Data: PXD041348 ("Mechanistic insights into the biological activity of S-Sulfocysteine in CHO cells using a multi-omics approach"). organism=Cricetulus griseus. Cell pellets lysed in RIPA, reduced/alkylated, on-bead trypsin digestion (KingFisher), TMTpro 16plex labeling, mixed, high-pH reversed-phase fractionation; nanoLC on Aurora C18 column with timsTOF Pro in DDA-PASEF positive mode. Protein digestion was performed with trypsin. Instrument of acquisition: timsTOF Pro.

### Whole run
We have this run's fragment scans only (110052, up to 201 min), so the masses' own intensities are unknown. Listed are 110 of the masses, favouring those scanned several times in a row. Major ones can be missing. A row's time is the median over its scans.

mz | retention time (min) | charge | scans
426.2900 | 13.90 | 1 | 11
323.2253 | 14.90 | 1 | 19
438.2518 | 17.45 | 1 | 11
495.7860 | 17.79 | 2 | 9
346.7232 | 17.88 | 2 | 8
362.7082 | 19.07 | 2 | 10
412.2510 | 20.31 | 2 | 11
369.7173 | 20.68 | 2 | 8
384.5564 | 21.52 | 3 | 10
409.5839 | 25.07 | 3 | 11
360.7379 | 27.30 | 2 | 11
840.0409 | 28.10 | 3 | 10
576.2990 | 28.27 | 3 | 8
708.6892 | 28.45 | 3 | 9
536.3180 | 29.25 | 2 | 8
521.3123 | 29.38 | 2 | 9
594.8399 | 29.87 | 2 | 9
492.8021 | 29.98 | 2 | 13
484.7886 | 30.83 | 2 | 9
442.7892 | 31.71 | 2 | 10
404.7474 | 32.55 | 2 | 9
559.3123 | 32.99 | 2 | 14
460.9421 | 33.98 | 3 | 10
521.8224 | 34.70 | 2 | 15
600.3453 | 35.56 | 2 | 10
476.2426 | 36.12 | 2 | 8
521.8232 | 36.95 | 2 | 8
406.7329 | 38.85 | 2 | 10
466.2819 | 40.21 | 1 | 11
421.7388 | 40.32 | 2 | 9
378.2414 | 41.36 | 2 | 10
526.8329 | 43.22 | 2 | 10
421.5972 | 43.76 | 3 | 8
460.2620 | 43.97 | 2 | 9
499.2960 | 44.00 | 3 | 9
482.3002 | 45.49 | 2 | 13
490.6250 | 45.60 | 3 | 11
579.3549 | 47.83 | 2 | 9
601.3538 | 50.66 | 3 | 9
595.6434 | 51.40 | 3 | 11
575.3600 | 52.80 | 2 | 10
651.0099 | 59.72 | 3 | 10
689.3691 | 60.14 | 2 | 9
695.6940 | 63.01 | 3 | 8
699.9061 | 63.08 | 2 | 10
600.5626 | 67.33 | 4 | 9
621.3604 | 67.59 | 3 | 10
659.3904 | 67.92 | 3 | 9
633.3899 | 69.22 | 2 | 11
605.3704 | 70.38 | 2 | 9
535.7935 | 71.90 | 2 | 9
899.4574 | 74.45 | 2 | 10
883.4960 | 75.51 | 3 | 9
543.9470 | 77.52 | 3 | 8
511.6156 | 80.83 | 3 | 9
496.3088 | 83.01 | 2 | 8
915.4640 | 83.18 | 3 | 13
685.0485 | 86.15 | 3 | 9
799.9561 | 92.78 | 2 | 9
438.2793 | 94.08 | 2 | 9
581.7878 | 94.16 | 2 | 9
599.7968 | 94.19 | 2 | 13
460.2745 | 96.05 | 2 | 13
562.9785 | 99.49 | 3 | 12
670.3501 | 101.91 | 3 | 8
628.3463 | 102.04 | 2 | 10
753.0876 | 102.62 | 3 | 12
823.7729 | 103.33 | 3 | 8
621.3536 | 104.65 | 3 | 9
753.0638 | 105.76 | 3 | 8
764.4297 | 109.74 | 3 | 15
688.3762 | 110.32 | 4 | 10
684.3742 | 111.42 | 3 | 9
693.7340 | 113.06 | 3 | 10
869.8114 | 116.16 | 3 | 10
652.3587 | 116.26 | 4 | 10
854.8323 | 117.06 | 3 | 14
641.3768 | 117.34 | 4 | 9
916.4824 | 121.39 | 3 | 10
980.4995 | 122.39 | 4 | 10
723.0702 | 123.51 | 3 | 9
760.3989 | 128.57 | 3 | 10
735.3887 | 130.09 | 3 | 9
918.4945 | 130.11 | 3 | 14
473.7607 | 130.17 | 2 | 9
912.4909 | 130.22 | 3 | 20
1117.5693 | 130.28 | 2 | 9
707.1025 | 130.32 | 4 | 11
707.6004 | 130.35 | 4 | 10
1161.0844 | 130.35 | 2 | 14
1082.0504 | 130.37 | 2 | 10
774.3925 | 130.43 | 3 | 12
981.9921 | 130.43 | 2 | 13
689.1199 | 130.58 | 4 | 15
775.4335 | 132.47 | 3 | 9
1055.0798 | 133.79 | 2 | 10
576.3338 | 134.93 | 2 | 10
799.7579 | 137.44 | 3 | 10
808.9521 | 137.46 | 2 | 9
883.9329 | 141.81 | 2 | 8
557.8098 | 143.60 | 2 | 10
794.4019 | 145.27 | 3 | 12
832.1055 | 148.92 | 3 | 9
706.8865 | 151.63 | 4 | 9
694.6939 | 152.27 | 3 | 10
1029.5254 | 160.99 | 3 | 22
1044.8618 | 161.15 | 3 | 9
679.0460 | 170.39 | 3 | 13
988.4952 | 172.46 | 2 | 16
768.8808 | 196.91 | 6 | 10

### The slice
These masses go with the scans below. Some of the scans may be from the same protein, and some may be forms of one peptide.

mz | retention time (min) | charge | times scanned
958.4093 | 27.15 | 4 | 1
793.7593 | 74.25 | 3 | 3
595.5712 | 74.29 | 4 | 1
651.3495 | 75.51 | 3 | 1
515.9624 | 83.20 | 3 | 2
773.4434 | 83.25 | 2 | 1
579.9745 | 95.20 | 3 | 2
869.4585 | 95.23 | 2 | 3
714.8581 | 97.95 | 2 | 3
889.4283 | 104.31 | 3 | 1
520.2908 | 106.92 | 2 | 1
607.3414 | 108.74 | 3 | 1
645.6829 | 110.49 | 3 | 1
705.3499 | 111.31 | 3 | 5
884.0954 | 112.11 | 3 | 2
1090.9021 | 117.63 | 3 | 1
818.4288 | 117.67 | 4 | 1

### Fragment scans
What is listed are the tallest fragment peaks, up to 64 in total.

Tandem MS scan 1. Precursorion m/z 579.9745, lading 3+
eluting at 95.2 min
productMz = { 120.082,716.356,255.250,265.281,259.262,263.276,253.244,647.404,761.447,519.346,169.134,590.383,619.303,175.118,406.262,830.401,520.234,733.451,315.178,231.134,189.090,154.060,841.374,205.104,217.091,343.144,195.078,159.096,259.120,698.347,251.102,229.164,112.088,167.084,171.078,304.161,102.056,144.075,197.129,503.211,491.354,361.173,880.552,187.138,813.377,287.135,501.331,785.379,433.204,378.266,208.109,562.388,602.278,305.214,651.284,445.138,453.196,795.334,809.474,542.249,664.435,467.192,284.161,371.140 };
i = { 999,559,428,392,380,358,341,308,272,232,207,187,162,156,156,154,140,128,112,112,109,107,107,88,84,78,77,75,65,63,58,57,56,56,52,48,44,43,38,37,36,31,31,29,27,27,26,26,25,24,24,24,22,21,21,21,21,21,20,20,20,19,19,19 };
Sequence: (tmtpro)-TLAGNFNPVSEER
Est. probability: 0.99
Annotation: 175.12 y(1) | 304.16 y(2) | 433.20 y(3) | 520.23 y(4) | 619.30 y(5) | 716.36 y(6) | 830.40 y(7) | 406.26 b(1) | 519.35 b(2) | 590.38 b(3) | 647.40 b(4) | 761.45 b(5) | 287.14 y(2)-17 | 503.21 y(4)-17 | 602.28 y(5)-17 | 698.35 y(6)-18 | 813.38 y(7)-17 | 501.33 b(2)-18 | 378.27 a(1) | 491.35 a(2) | 562.39 a(3) | 733.45 a(5) | 169.13 int. PV-28 | 197.13 int. PV | 284.16 int. PVS | 542.25 int. PVSEE | 102.06 imm E | 112.09 imm R-17 | 120.08 imm F | 305.21 cleaved tag

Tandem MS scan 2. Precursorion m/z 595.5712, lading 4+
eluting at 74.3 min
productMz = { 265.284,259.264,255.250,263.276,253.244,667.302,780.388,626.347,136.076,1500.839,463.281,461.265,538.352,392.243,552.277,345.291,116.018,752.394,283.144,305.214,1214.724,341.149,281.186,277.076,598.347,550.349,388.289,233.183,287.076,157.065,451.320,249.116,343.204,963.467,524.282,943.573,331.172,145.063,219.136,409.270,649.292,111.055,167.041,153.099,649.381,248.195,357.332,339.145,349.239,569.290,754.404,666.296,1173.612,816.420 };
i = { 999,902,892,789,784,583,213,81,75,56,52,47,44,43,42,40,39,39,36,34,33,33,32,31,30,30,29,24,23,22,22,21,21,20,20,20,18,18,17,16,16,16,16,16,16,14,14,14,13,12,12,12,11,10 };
Sequence: (tmtpro)-SC(cam)DLVGDNDK(tmtpro)ESK(tmtpro)
Est. probability: 0.99
Annotation: 451.32 y(1) | 538.35 y(2) | 550.35 y(4)(2+) | 1214.72 y(5) | 392.24 b(1) | 552.28 b(2) | 667.30 b(3) | 780.39 b(4) | 649.38 y(3)-18 | 649.29 b(3)-18 | 524.28 a(2) | 752.39 a(4) | 305.21 cleaved tag

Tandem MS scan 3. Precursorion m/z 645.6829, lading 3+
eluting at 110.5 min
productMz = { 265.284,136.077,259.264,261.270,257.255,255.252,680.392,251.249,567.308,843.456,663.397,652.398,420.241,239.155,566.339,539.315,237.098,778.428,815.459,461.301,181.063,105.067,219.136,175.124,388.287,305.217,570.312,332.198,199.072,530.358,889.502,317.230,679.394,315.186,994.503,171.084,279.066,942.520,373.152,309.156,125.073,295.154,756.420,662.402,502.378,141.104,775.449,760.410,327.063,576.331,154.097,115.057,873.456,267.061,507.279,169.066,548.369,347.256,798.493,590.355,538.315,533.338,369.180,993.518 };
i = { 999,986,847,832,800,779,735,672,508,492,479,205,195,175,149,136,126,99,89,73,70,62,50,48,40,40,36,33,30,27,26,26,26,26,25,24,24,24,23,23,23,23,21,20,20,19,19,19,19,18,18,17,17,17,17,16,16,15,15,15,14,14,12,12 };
Sequence: (tmtpro)-DFIYVSQDPK(tmtpro)D
Est. probability: 0.99
Annotation: 566.34 y(2) | 663.40 y(3) | 332.20 y(3)(2+) | 778.43 y(4) | 993.52 y(6) | 420.24 b(1) | 567.31 b(2) | 680.39 b(3) | 843.46 b(4) | 942.52 b(5) | 760.41 y(4)-18 | 539.32 a(2) | 652.40 a(3) | 815.46 a(4) | 136.08 imm Y

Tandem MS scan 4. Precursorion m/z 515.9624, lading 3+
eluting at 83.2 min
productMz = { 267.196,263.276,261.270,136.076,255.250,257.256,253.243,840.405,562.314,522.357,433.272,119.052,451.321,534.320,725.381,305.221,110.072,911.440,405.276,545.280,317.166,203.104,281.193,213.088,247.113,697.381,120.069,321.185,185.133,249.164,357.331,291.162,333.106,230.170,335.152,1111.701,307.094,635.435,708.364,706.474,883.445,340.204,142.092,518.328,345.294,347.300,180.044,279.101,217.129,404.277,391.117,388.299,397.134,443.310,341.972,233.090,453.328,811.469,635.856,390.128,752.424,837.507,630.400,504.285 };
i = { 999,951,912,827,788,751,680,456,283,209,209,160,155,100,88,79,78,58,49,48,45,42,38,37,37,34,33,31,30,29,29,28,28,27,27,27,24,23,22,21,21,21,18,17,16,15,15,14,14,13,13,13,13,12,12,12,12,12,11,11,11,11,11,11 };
Sequence: (tmtpro)-QEYDALAK(tmtpro)
Est. probability: 0.99
Annotation: 451.32 y(1) | 522.36 y(2) | 635.44 y(3) | 706.47 y(4) | 433.27 b(1) | 562.31 b(2) | 725.38 b(3) | 840.41 b(4) | 911.44 b(5) | 545.28 b(2)-17 | 405.28 a(1) | 534.32 a(2) | 697.38 a(3) | 883.45 a(5) | 136.08 imm Y

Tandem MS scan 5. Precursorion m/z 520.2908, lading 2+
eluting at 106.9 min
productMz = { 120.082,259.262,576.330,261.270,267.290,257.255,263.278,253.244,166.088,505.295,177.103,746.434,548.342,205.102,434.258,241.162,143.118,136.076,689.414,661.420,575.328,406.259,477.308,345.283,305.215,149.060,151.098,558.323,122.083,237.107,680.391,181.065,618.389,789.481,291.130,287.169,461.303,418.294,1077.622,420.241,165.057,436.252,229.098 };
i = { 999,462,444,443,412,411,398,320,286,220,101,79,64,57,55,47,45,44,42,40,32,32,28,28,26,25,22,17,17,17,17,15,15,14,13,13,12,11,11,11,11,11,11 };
Sequence: (tmtpro)-EAALGAGF
Est. probability: 0.99
Annotation: 166.09 y(1) | 434.26 b(1) | 505.30 b(2) | 576.33 b(3) | 689.41 b(4) | 746.43 b(5) | 558.32 b(3)-18 | 406.26 a(1) | 548.34 a(3) | 661.42 a(4) | 120.08 imm F | 305.22 cleaved tag

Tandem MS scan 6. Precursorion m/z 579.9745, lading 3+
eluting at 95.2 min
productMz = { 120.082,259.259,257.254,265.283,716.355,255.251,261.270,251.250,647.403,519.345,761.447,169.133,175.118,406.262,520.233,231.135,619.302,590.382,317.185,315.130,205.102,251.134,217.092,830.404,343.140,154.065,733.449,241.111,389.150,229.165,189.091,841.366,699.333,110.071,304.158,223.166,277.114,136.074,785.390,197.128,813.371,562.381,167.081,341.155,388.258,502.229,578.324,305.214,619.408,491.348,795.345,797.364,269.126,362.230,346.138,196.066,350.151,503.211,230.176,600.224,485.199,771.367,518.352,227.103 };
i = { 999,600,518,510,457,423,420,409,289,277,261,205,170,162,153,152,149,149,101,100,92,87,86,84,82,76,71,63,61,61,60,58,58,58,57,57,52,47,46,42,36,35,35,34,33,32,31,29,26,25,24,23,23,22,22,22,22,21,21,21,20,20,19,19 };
The same precursor as scan 1 and at about the same time. The peaks in common include scan 1's b(4), b(5), y(1), y(2), y(4), y(5), y(6) and y(7).
Sequence: (tmtpro)-TLAGNFNPVSEER
Est. probability: 0.99
Annotation: 175.12 y(1) | 304.16 y(2) | 520.23 y(4) | 619.30 y(5) | 716.36 y(6) | 830.40 y(7) | 406.26 b(1) | 519.35 b(2) | 590.38 b(3) | 647.40 b(4) | 761.45 b(5) | 502.23 y(4)-18 | 503.21 y(4)-17 | 699.33 y(6)-17 | 813.37 y(7)-17 | 491.35 a(2) | 562.38 a(3) | 619.41 a(4) | 733.45 a(5) | 169.13 int. PV-28 | 197.13 int. PV | 120.08 imm F | 305.21 cleaved tag

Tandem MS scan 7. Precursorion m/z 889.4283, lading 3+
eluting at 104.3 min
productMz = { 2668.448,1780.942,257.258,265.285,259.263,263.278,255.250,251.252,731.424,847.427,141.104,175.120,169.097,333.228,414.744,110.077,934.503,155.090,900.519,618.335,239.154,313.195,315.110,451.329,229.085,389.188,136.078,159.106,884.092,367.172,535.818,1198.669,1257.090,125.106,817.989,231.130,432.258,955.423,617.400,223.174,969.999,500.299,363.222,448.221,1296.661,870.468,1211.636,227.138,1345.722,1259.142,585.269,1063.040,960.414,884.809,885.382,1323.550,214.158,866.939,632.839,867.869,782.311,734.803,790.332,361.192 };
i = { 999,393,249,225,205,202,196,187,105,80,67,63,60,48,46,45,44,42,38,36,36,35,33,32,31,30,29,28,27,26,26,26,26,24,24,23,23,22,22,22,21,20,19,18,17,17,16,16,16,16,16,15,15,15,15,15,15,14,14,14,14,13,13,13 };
Sequence: (tmtpro)-SPELPAVAEFSTNETM(ox)GHSADR
Est. probability: 0.80
Annotation: 175.12 y(1) | 448.22 y(4) | 585.27 y(5) | 734.80 y(13)(2+) | 618.34 b(3) | 731.42 b(4) | 1198.67 b(9) | 1345.72 b(10) | 955.42 y(9)-64 | 790.33 y(14)-18(2+)

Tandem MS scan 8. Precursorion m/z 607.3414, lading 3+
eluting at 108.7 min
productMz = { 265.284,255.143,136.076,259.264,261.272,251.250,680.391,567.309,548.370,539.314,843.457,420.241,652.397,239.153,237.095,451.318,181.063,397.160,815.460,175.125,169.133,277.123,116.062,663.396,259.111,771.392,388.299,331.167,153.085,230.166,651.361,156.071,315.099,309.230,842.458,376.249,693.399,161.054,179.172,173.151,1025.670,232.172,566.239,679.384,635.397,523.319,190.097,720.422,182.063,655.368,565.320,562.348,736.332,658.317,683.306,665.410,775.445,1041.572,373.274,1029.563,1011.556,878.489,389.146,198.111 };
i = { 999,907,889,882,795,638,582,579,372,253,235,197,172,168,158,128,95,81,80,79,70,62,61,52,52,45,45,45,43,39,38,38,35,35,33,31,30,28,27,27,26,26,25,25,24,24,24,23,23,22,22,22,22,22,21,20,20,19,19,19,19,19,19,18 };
Against scan 3, this peptide measures about 115.02 Da lighter. Recurring here: that scan's b(1), b(2), b(3) and b(4). Moved by the same mass: scan 3's y(2) to 451.32 (y(1) here), y(3) to 548.37 (y(2) here), y(4) to 663.40 (y(3) here), y(6) to 878.49 (y(5) here).
Sequence: (tmtpro)-DFIYVSQDPK(tmtpro)
Est. probability: 0.99
Annotation: 451.32 y(1) | 548.37 y(2) | 663.40 y(3) | 878.49 y(5) | 420.24 b(1) | 567.31 b(2) | 680.39 b(3) | 843.46 b(4) | 1029.56 b(6) | 1011.56 b(6)-18 | 539.31 a(2) | 652.40 a(3) | 815.46 a(4) | 136.08 imm Y

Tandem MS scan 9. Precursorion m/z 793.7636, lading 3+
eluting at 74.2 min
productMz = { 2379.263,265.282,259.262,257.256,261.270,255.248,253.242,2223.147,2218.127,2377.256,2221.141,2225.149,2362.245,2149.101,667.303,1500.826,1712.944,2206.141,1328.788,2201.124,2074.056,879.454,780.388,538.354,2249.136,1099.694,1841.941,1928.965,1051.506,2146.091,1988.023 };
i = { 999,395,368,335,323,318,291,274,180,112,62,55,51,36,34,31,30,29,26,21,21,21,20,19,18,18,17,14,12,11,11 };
Same neutral mass as scan 2, at another charge and at about the same time. The peaks in common include scan 2's b(3), b(4) and y(2).
Sequence: (tmtpro)-SC(cam)DLVGDNDK(tmtpro)ESK(tmtpro)
Est. probability: 0.90
Annotation: 538.35 y(2) | 1099.69 y(4) | 1328.79 y(6) | 1500.83 y(8) | 1712.94 y(10) | 1988.02 y(12) | 667.30 b(3) | 780.39 b(4) | 879.45 b(5) | 1051.51 b(7) | 1841.94 b(11) | 1928.97 b(12) | 2379.26 precursor

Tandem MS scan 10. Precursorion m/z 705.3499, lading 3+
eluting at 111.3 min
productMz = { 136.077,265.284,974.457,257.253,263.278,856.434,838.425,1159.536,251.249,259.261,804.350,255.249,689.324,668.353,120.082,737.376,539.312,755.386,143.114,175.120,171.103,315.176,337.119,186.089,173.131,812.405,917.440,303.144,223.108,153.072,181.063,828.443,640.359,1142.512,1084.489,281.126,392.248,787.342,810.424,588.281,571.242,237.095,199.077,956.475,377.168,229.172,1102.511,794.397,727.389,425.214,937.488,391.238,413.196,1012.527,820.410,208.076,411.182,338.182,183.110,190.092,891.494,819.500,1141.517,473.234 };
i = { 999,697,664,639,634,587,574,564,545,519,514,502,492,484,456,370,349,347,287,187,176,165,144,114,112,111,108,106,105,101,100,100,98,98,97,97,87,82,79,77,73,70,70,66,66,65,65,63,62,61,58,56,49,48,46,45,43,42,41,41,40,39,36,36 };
Sequence: (tmtpro)-SFESTVGQGLDTYSYR
Est. probability: 0.99
Annotation: 175.12 y(1) | 338.18 y(2) | 425.21 y(3) | 588.28 y(4) | 689.32 y(5) | 804.35 y(6) | 917.44 y(7) | 974.46 y(8) | 1102.51 y(9) | 1159.54 y(10) | 392.25 b(1) | 539.31 b(2) | 668.35 b(3) | 755.39 b(4) | 856.43 b(5) | 1012.53 b(7) | 571.24 y(4)-17 | 1084.49 y(9)-18 | 1141.52 y(10)-18 | 1142.51 y(10)-17 | 737.38 b(4)-18 | 838.43 b(5)-18 | 937.49 b(6)-18 | 640.36 a(3) | 727.39 a(4) | 828.44 a(5) | 186.09 int. GQ | 120.08 imm F | 136.08 imm Y

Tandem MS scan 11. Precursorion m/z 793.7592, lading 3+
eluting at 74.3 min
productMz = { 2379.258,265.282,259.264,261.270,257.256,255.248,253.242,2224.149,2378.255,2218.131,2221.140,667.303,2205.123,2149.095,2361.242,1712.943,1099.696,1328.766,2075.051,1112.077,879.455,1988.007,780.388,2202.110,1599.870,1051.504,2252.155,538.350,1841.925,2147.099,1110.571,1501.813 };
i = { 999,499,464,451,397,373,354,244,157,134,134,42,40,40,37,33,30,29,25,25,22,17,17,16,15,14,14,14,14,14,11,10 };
The same neutral mass as scan 2, in a different charge state and at about the same time. Shared peaks include scan 2's b(3), b(4) and y(2).
Sequence: (tmtpro)-SC(cam)DLVGDNDK(tmtpro)ESK(tmtpro)
Est. probability: 0.90
Annotation: 538.35 y(2) | 1099.70 y(4) | 1328.77 y(6) | 1599.87 y(9) | 1988.01 y(12) | 667.30 b(3) | 780.39 b(4) | 879.46 b(5) | 1051.50 b(7) | 1841.93 b(11) | 2379.26 precursor

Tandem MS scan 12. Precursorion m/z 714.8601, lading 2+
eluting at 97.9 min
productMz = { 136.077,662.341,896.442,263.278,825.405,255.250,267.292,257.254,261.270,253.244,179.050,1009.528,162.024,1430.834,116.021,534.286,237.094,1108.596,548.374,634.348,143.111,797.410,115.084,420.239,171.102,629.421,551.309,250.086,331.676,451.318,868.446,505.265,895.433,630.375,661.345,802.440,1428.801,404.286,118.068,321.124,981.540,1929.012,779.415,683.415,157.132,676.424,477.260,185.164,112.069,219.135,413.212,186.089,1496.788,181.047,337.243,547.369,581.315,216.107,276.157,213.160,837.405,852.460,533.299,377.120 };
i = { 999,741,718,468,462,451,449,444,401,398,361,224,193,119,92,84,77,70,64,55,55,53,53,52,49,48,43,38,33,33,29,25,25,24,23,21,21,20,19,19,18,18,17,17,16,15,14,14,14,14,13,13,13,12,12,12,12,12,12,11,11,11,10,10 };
Sequence: (tmtpro)-DGGQYALVAAC(cam)
Est. probability: 0.99
Annotation: 179.05 y(1) | 250.09 y(2) | 321.12 y(3) | 895.43 y(8) | 420.24 b(1) | 477.26 b(2) | 534.29 b(3) | 662.34 b(4) | 825.41 b(5) | 896.44 b(6) | 1009.53 b(7) | 1108.60 b(8) | 634.35 a(4) | 797.41 a(5) | 868.45 a(6) | 185.16 int. LV-28 | 186.09 int. GQ | 213.16 int. LV | 136.08 imm Y

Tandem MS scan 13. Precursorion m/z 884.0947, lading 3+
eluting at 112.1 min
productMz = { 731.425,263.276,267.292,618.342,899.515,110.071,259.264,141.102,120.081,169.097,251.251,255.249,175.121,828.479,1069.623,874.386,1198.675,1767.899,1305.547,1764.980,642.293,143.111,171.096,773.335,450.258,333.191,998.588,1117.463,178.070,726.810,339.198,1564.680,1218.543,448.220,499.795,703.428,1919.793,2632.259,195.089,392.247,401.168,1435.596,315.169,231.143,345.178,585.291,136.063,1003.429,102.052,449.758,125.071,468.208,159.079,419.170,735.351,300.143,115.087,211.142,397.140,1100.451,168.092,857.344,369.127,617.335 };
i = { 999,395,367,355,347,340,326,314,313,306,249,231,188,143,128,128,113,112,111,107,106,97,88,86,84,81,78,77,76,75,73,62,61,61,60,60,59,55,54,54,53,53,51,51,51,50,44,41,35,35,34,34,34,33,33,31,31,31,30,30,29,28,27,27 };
Sequence: (tmtpro)-SPELPAVAEFSTNETMGHSADR
Est. probability: 0.99
Annotation: 175.12 y(1) | 448.22 y(4) | 642.29 y(6) | 773.34 y(7) | 874.39 y(8) | 1003.43 y(9) | 1117.46 y(10) | 1305.55 y(12) | 726.81 y(13)(2+) | 392.25 b(1) | 618.34 b(3) | 731.43 b(4) | 828.48 b(5) | 899.52 b(6) | 998.59 b(7) | 1069.62 b(8) | 1198.68 b(9) | 1100.45 y(10)-17 | 1435.60 y(13)-17 | 703.43 a(4) | 141.10 int. PA-28 | 169.10 int. PA | 195.09 int. GH | 211.14 int. LP | 110.07 imm H | 120.08 imm F

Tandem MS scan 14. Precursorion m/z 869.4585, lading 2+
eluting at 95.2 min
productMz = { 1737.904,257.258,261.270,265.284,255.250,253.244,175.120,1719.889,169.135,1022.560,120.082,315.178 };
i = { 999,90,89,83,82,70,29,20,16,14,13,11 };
Sequence: (tmtpro)-TLAGNFNPVSEER
Est. probability: 0.60
Annotation: 175.12 y(1) | 1022.56 b(7) | 1737.90 precursor | 120.08 imm F

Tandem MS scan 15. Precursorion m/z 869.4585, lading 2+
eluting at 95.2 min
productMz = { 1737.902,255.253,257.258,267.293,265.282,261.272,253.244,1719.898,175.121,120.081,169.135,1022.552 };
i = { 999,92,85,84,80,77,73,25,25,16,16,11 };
Sequence: (tmtpro)-TLAGNFNPVSEER
Est. probability: 0.60
Annotation: 175.12 y(1) | 1022.55 b(7) | 1737.90 precursor | 120.08 imm F

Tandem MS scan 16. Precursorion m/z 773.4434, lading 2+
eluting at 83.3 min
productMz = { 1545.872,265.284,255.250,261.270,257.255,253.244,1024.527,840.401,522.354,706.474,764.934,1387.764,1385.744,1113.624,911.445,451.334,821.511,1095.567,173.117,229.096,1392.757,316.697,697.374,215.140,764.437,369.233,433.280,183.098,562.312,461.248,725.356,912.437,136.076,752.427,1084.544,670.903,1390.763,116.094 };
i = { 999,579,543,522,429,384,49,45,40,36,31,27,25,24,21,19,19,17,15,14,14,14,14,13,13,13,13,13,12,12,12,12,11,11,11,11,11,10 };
Same neutral mass as scan 4, in a different charge state and at about the same time. Recurring here: scan 4's b(1), b(2), b(4), b(5), y(2) and y(4).
Sequence: (tmtpro)-QEYDALAK(tmtpro)
Est. probability: 0.90
Annotation: 522.35 y(2) | 706.47 y(4) | 821.51 y(5) | 1113.62 y(7) | 433.28 b(1) | 562.31 b(2) | 840.40 b(4) | 911.45 b(5) | 1024.53 b(6) | 1095.57 b(7) | 697.37 a(3) | 764.44 precursor-18(2+) | 764.93 precursor-17(2+) | 1545.87 precursor | 136.08 imm Y

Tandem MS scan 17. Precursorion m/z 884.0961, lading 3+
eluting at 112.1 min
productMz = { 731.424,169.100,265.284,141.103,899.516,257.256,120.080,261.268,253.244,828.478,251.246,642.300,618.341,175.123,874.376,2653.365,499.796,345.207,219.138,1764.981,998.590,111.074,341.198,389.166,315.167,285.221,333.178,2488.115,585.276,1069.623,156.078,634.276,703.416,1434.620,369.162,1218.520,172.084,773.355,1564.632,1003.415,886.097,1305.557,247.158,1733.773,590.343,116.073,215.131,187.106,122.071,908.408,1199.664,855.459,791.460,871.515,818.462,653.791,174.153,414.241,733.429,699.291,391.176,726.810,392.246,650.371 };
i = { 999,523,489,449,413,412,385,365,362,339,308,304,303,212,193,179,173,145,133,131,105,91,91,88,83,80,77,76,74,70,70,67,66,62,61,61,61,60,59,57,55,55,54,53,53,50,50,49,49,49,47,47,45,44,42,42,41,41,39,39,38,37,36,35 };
The same precursor as scan 13 and at about the same time. The peaks in common include scan 13's b(6), b(7), b(8), y(6), y(8), y(9), y(12) and y(13)(2+).
Sequence: (tmtpro)-SPELPAVAEFSTNETMGHSADR
Est. probability: 0.99
Annotation: 585.28 y(5) | 642.30 y(6) | 874.38 y(8) | 1003.42 y(9) | 1218.52 y(11) | 1305.56 y(12) | 726.81 y(13)(2+) | 392.25 b(1) | 618.34 b(3) | 731.42 b(4) | 828.48 b(5) | 899.52 b(6) | 998.59 b(7) | 1069.62 b(8) | 1434.62 y(13)-18 | 1564.63 y(14)-17 | 1733.77 y(16)-18 | 590.34 a(3) | 871.52 a(6) | 120.08 imm F

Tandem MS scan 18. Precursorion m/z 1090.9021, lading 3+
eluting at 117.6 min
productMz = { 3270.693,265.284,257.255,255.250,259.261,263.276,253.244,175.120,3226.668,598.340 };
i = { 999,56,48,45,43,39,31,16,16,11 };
Sequence: (tmtpro)-DTVDSAGTSPTALLAAGEDAGAARPGAGTPLR
Est. probability: 0.60
Annotation: 175.12 y(1) | 3270.69 precursor

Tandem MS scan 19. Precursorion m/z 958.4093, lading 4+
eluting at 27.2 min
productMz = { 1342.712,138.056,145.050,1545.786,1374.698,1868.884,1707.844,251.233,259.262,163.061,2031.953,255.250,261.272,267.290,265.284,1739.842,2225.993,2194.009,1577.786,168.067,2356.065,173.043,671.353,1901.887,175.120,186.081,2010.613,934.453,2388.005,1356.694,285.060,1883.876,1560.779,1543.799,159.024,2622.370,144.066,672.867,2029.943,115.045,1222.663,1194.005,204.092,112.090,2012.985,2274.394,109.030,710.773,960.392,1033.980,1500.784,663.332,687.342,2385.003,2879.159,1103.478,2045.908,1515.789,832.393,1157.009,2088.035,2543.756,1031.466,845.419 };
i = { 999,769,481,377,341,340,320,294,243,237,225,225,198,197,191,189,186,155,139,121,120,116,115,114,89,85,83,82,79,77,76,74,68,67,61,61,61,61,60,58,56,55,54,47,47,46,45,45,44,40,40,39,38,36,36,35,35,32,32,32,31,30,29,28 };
Sequence: unknown

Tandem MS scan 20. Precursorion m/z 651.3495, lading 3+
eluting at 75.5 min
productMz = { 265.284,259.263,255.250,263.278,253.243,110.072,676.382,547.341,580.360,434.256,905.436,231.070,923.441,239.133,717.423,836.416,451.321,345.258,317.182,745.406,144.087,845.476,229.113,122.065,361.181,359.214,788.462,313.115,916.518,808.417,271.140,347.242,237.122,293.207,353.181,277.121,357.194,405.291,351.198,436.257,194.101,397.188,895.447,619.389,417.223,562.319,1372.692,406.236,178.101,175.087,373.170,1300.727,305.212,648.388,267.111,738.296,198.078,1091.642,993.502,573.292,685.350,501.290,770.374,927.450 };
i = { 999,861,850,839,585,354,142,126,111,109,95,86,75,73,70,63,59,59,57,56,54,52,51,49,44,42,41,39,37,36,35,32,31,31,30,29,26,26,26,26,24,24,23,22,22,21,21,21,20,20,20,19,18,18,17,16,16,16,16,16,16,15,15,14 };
Sequence: (tmtpro)-EIEC(cam)SIAGAHEK(tmtpro)
Est. probability: 0.99
Annotation: 451.32 y(1) | 580.36 y(2) | 717.42 y(3) | 359.21 y(3)(2+) | 788.46 y(4) | 845.48 y(5) | 916.52 y(6) | 434.26 b(1) | 547.34 b(2) | 676.38 b(3) | 836.42 b(4) | 923.44 b(5) | 1372.69 b(10) | 905.44 b(5)-18 | 648.39 a(3) | 808.42 a(4) | 895.45 a(5) | 110.07 imm H | 305.21 cleaved tag

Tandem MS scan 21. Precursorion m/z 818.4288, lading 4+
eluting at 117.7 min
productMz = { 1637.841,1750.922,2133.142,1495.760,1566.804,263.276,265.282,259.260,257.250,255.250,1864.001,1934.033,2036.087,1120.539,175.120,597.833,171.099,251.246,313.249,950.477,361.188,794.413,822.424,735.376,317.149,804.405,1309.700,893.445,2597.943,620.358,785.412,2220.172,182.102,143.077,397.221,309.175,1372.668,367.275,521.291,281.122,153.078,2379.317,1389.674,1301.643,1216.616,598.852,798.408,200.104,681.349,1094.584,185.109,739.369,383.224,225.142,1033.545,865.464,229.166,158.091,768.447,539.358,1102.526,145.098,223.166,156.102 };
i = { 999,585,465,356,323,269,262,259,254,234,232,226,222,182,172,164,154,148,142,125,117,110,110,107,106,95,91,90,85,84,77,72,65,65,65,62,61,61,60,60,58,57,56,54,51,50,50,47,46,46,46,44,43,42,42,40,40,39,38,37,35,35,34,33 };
Sequence: (tmtpro)-DTVDSAGTSPTALLAAGEDAGAARPGAGTPLR
Est. probability: 0.99
Annotation: 175.12 y(1) | 768.45 y(8) | 597.83 y(13)(2+) | 1309.70 y(14) | 1495.76 y(16) | 1566.80 y(17) | 1637.84 y(18) | 1750.92 y(19) | 1864.00 y(20) | 2036.09 y(22) | 2133.14 y(23) | 2220.17 y(24) | 521.29 b(2) | 620.36 b(3) | 735.38 b(4) | 822.42 b(5) | 893.45 b(6) | 950.48 b(7) | 158.09 y(1)-17 | 739.37 y(16)-18(2+) | 1216.62 y(27)-17(2+) | 804.41 b(5)-18 | 1120.54 b(9)-18 | 1389.67 b(12)-18 | 865.46 a(6) | 200.10 int. AAG

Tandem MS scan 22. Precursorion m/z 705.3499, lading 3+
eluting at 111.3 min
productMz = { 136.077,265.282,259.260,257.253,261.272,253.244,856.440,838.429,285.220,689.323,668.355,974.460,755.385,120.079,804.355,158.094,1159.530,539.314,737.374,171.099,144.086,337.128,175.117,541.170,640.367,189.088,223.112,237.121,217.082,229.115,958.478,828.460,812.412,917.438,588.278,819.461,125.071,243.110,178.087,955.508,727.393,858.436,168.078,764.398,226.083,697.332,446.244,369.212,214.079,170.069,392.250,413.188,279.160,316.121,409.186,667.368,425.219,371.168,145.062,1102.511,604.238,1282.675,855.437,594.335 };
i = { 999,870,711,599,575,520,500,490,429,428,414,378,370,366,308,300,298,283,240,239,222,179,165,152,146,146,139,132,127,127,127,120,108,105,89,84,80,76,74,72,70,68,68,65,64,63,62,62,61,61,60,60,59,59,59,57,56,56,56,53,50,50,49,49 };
Same precursor as scan 10 and at about the same time. Recurring here: that scan's y(3), y(4), y(5), y(6), y(7), y(8), y(9) and y(10).
Sequence: (tmtpro)-SFESTVGQGLDTYSYR
Est. probability: 0.99
Annotation: 175.12 y(1) | 425.22 y(3) | 588.28 y(4) | 689.32 y(5) | 804.36 y(6) | 917.44 y(7) | 974.46 y(8) | 1102.51 y(9) | 1159.53 y(10) | 392.25 b(1) | 539.31 b(2) | 668.36 b(3) | 755.39 b(4) | 856.44 b(5) | 955.51 b(6) | 158.09 y(1)-17 | 737.37 b(4)-18 | 838.43 b(5)-18 | 640.37 a(3) | 727.39 a(4) | 189.09 int. ST | 217.08 int. ES | 243.11 int. GQG | 120.08 imm F | 136.08 imm Y

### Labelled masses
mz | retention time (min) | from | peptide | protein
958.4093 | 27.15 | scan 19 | unknown | -
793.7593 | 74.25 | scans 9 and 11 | (tmtpro)-SC(cam)DLVGDNDK(tmtpro)ESK(tmtpro) | M6pr
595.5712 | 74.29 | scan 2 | (tmtpro)-SC(cam)DLVGDNDK(tmtpro)ESK(tmtpro) | M6pr
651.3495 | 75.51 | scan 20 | (tmtpro)-EIEC(cam)SIAGAHEK(tmtpro) | Putative THO complex subunit 7 like protein (A0A061ILK9)
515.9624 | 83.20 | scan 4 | (tmtpro)-QEYDALAK(tmtpro) | Putative THO complex subunit 7 like protein (A0A061ILK9)
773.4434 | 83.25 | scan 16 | (tmtpro)-QEYDALAK(tmtpro) | Putative THO complex subunit 7 like protein (A0A061ILK9)
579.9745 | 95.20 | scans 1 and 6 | (tmtpro)-TLAGNFNPVSEER | M6pr
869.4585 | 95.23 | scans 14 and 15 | (tmtpro)-TLAGNFNPVSEER (uncertain) | M6pr, if the peptide is right
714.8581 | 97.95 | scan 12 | (tmtpro)-DGGQYALVAAC(cam) | Hadhb
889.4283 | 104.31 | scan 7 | (tmtpro)-SPELPAVAEFSTNETM(ox)GHSADR (uncertain) | Hadhb, if the peptide is right
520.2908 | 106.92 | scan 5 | (tmtpro)-EAALGAGF | Hadhb
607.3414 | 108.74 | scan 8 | (tmtpro)-DFIYVSQDPK(tmtpro) | Hadhb
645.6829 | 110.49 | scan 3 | (tmtpro)-DFIYVSQDPK(tmtpro)D | Hadhb
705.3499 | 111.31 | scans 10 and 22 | (tmtpro)-SFESTVGQGLDTYSYR | M6pr
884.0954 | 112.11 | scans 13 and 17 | (tmtpro)-SPELPAVAEFSTNETMGHSADR | Hadhb
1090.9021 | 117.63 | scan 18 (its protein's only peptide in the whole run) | (tmtpro)-DTVDSAGTSPTALLAAGEDAGAARPGAGTPLR (uncertain) | Tprg1l, if the peptide is right (rests on one peptide)
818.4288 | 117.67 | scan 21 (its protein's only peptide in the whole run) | (tmtpro)-DTVDSAGTSPTALLAAGEDAGAARPGAGTPLR | Tprg1l (rests on one peptide)

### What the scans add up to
- Scans 1, 2, 6, 9, 10, 11 and 22: 3 peptides of Cation-dependent mannose-6-phosphate receptor (M6pr, A0A8C2MCD2). These scans cover residues 32-44, 60-75 and 150-162 of its 278 residues. Scans 14 and 15 may belong here too.
- Scans 3, 5, 8, 12, 13 and 17: 5 peptides of Trifunctional enzyme subunit beta, mitochondrial (Hadhb, A0A8C2MCX5). These scans cover residues 119-126, 209-230, 340-350 and 449-459 of its 475 residues. Scan 7 may belong here too.
- Scans 4, 16 and 20: 2 peptides of Putative THO complex subunit 7 like protein (H671_1g1936, A0A061ILK9). These scans cover residues 146-157 and 176-183 of its 263 residues.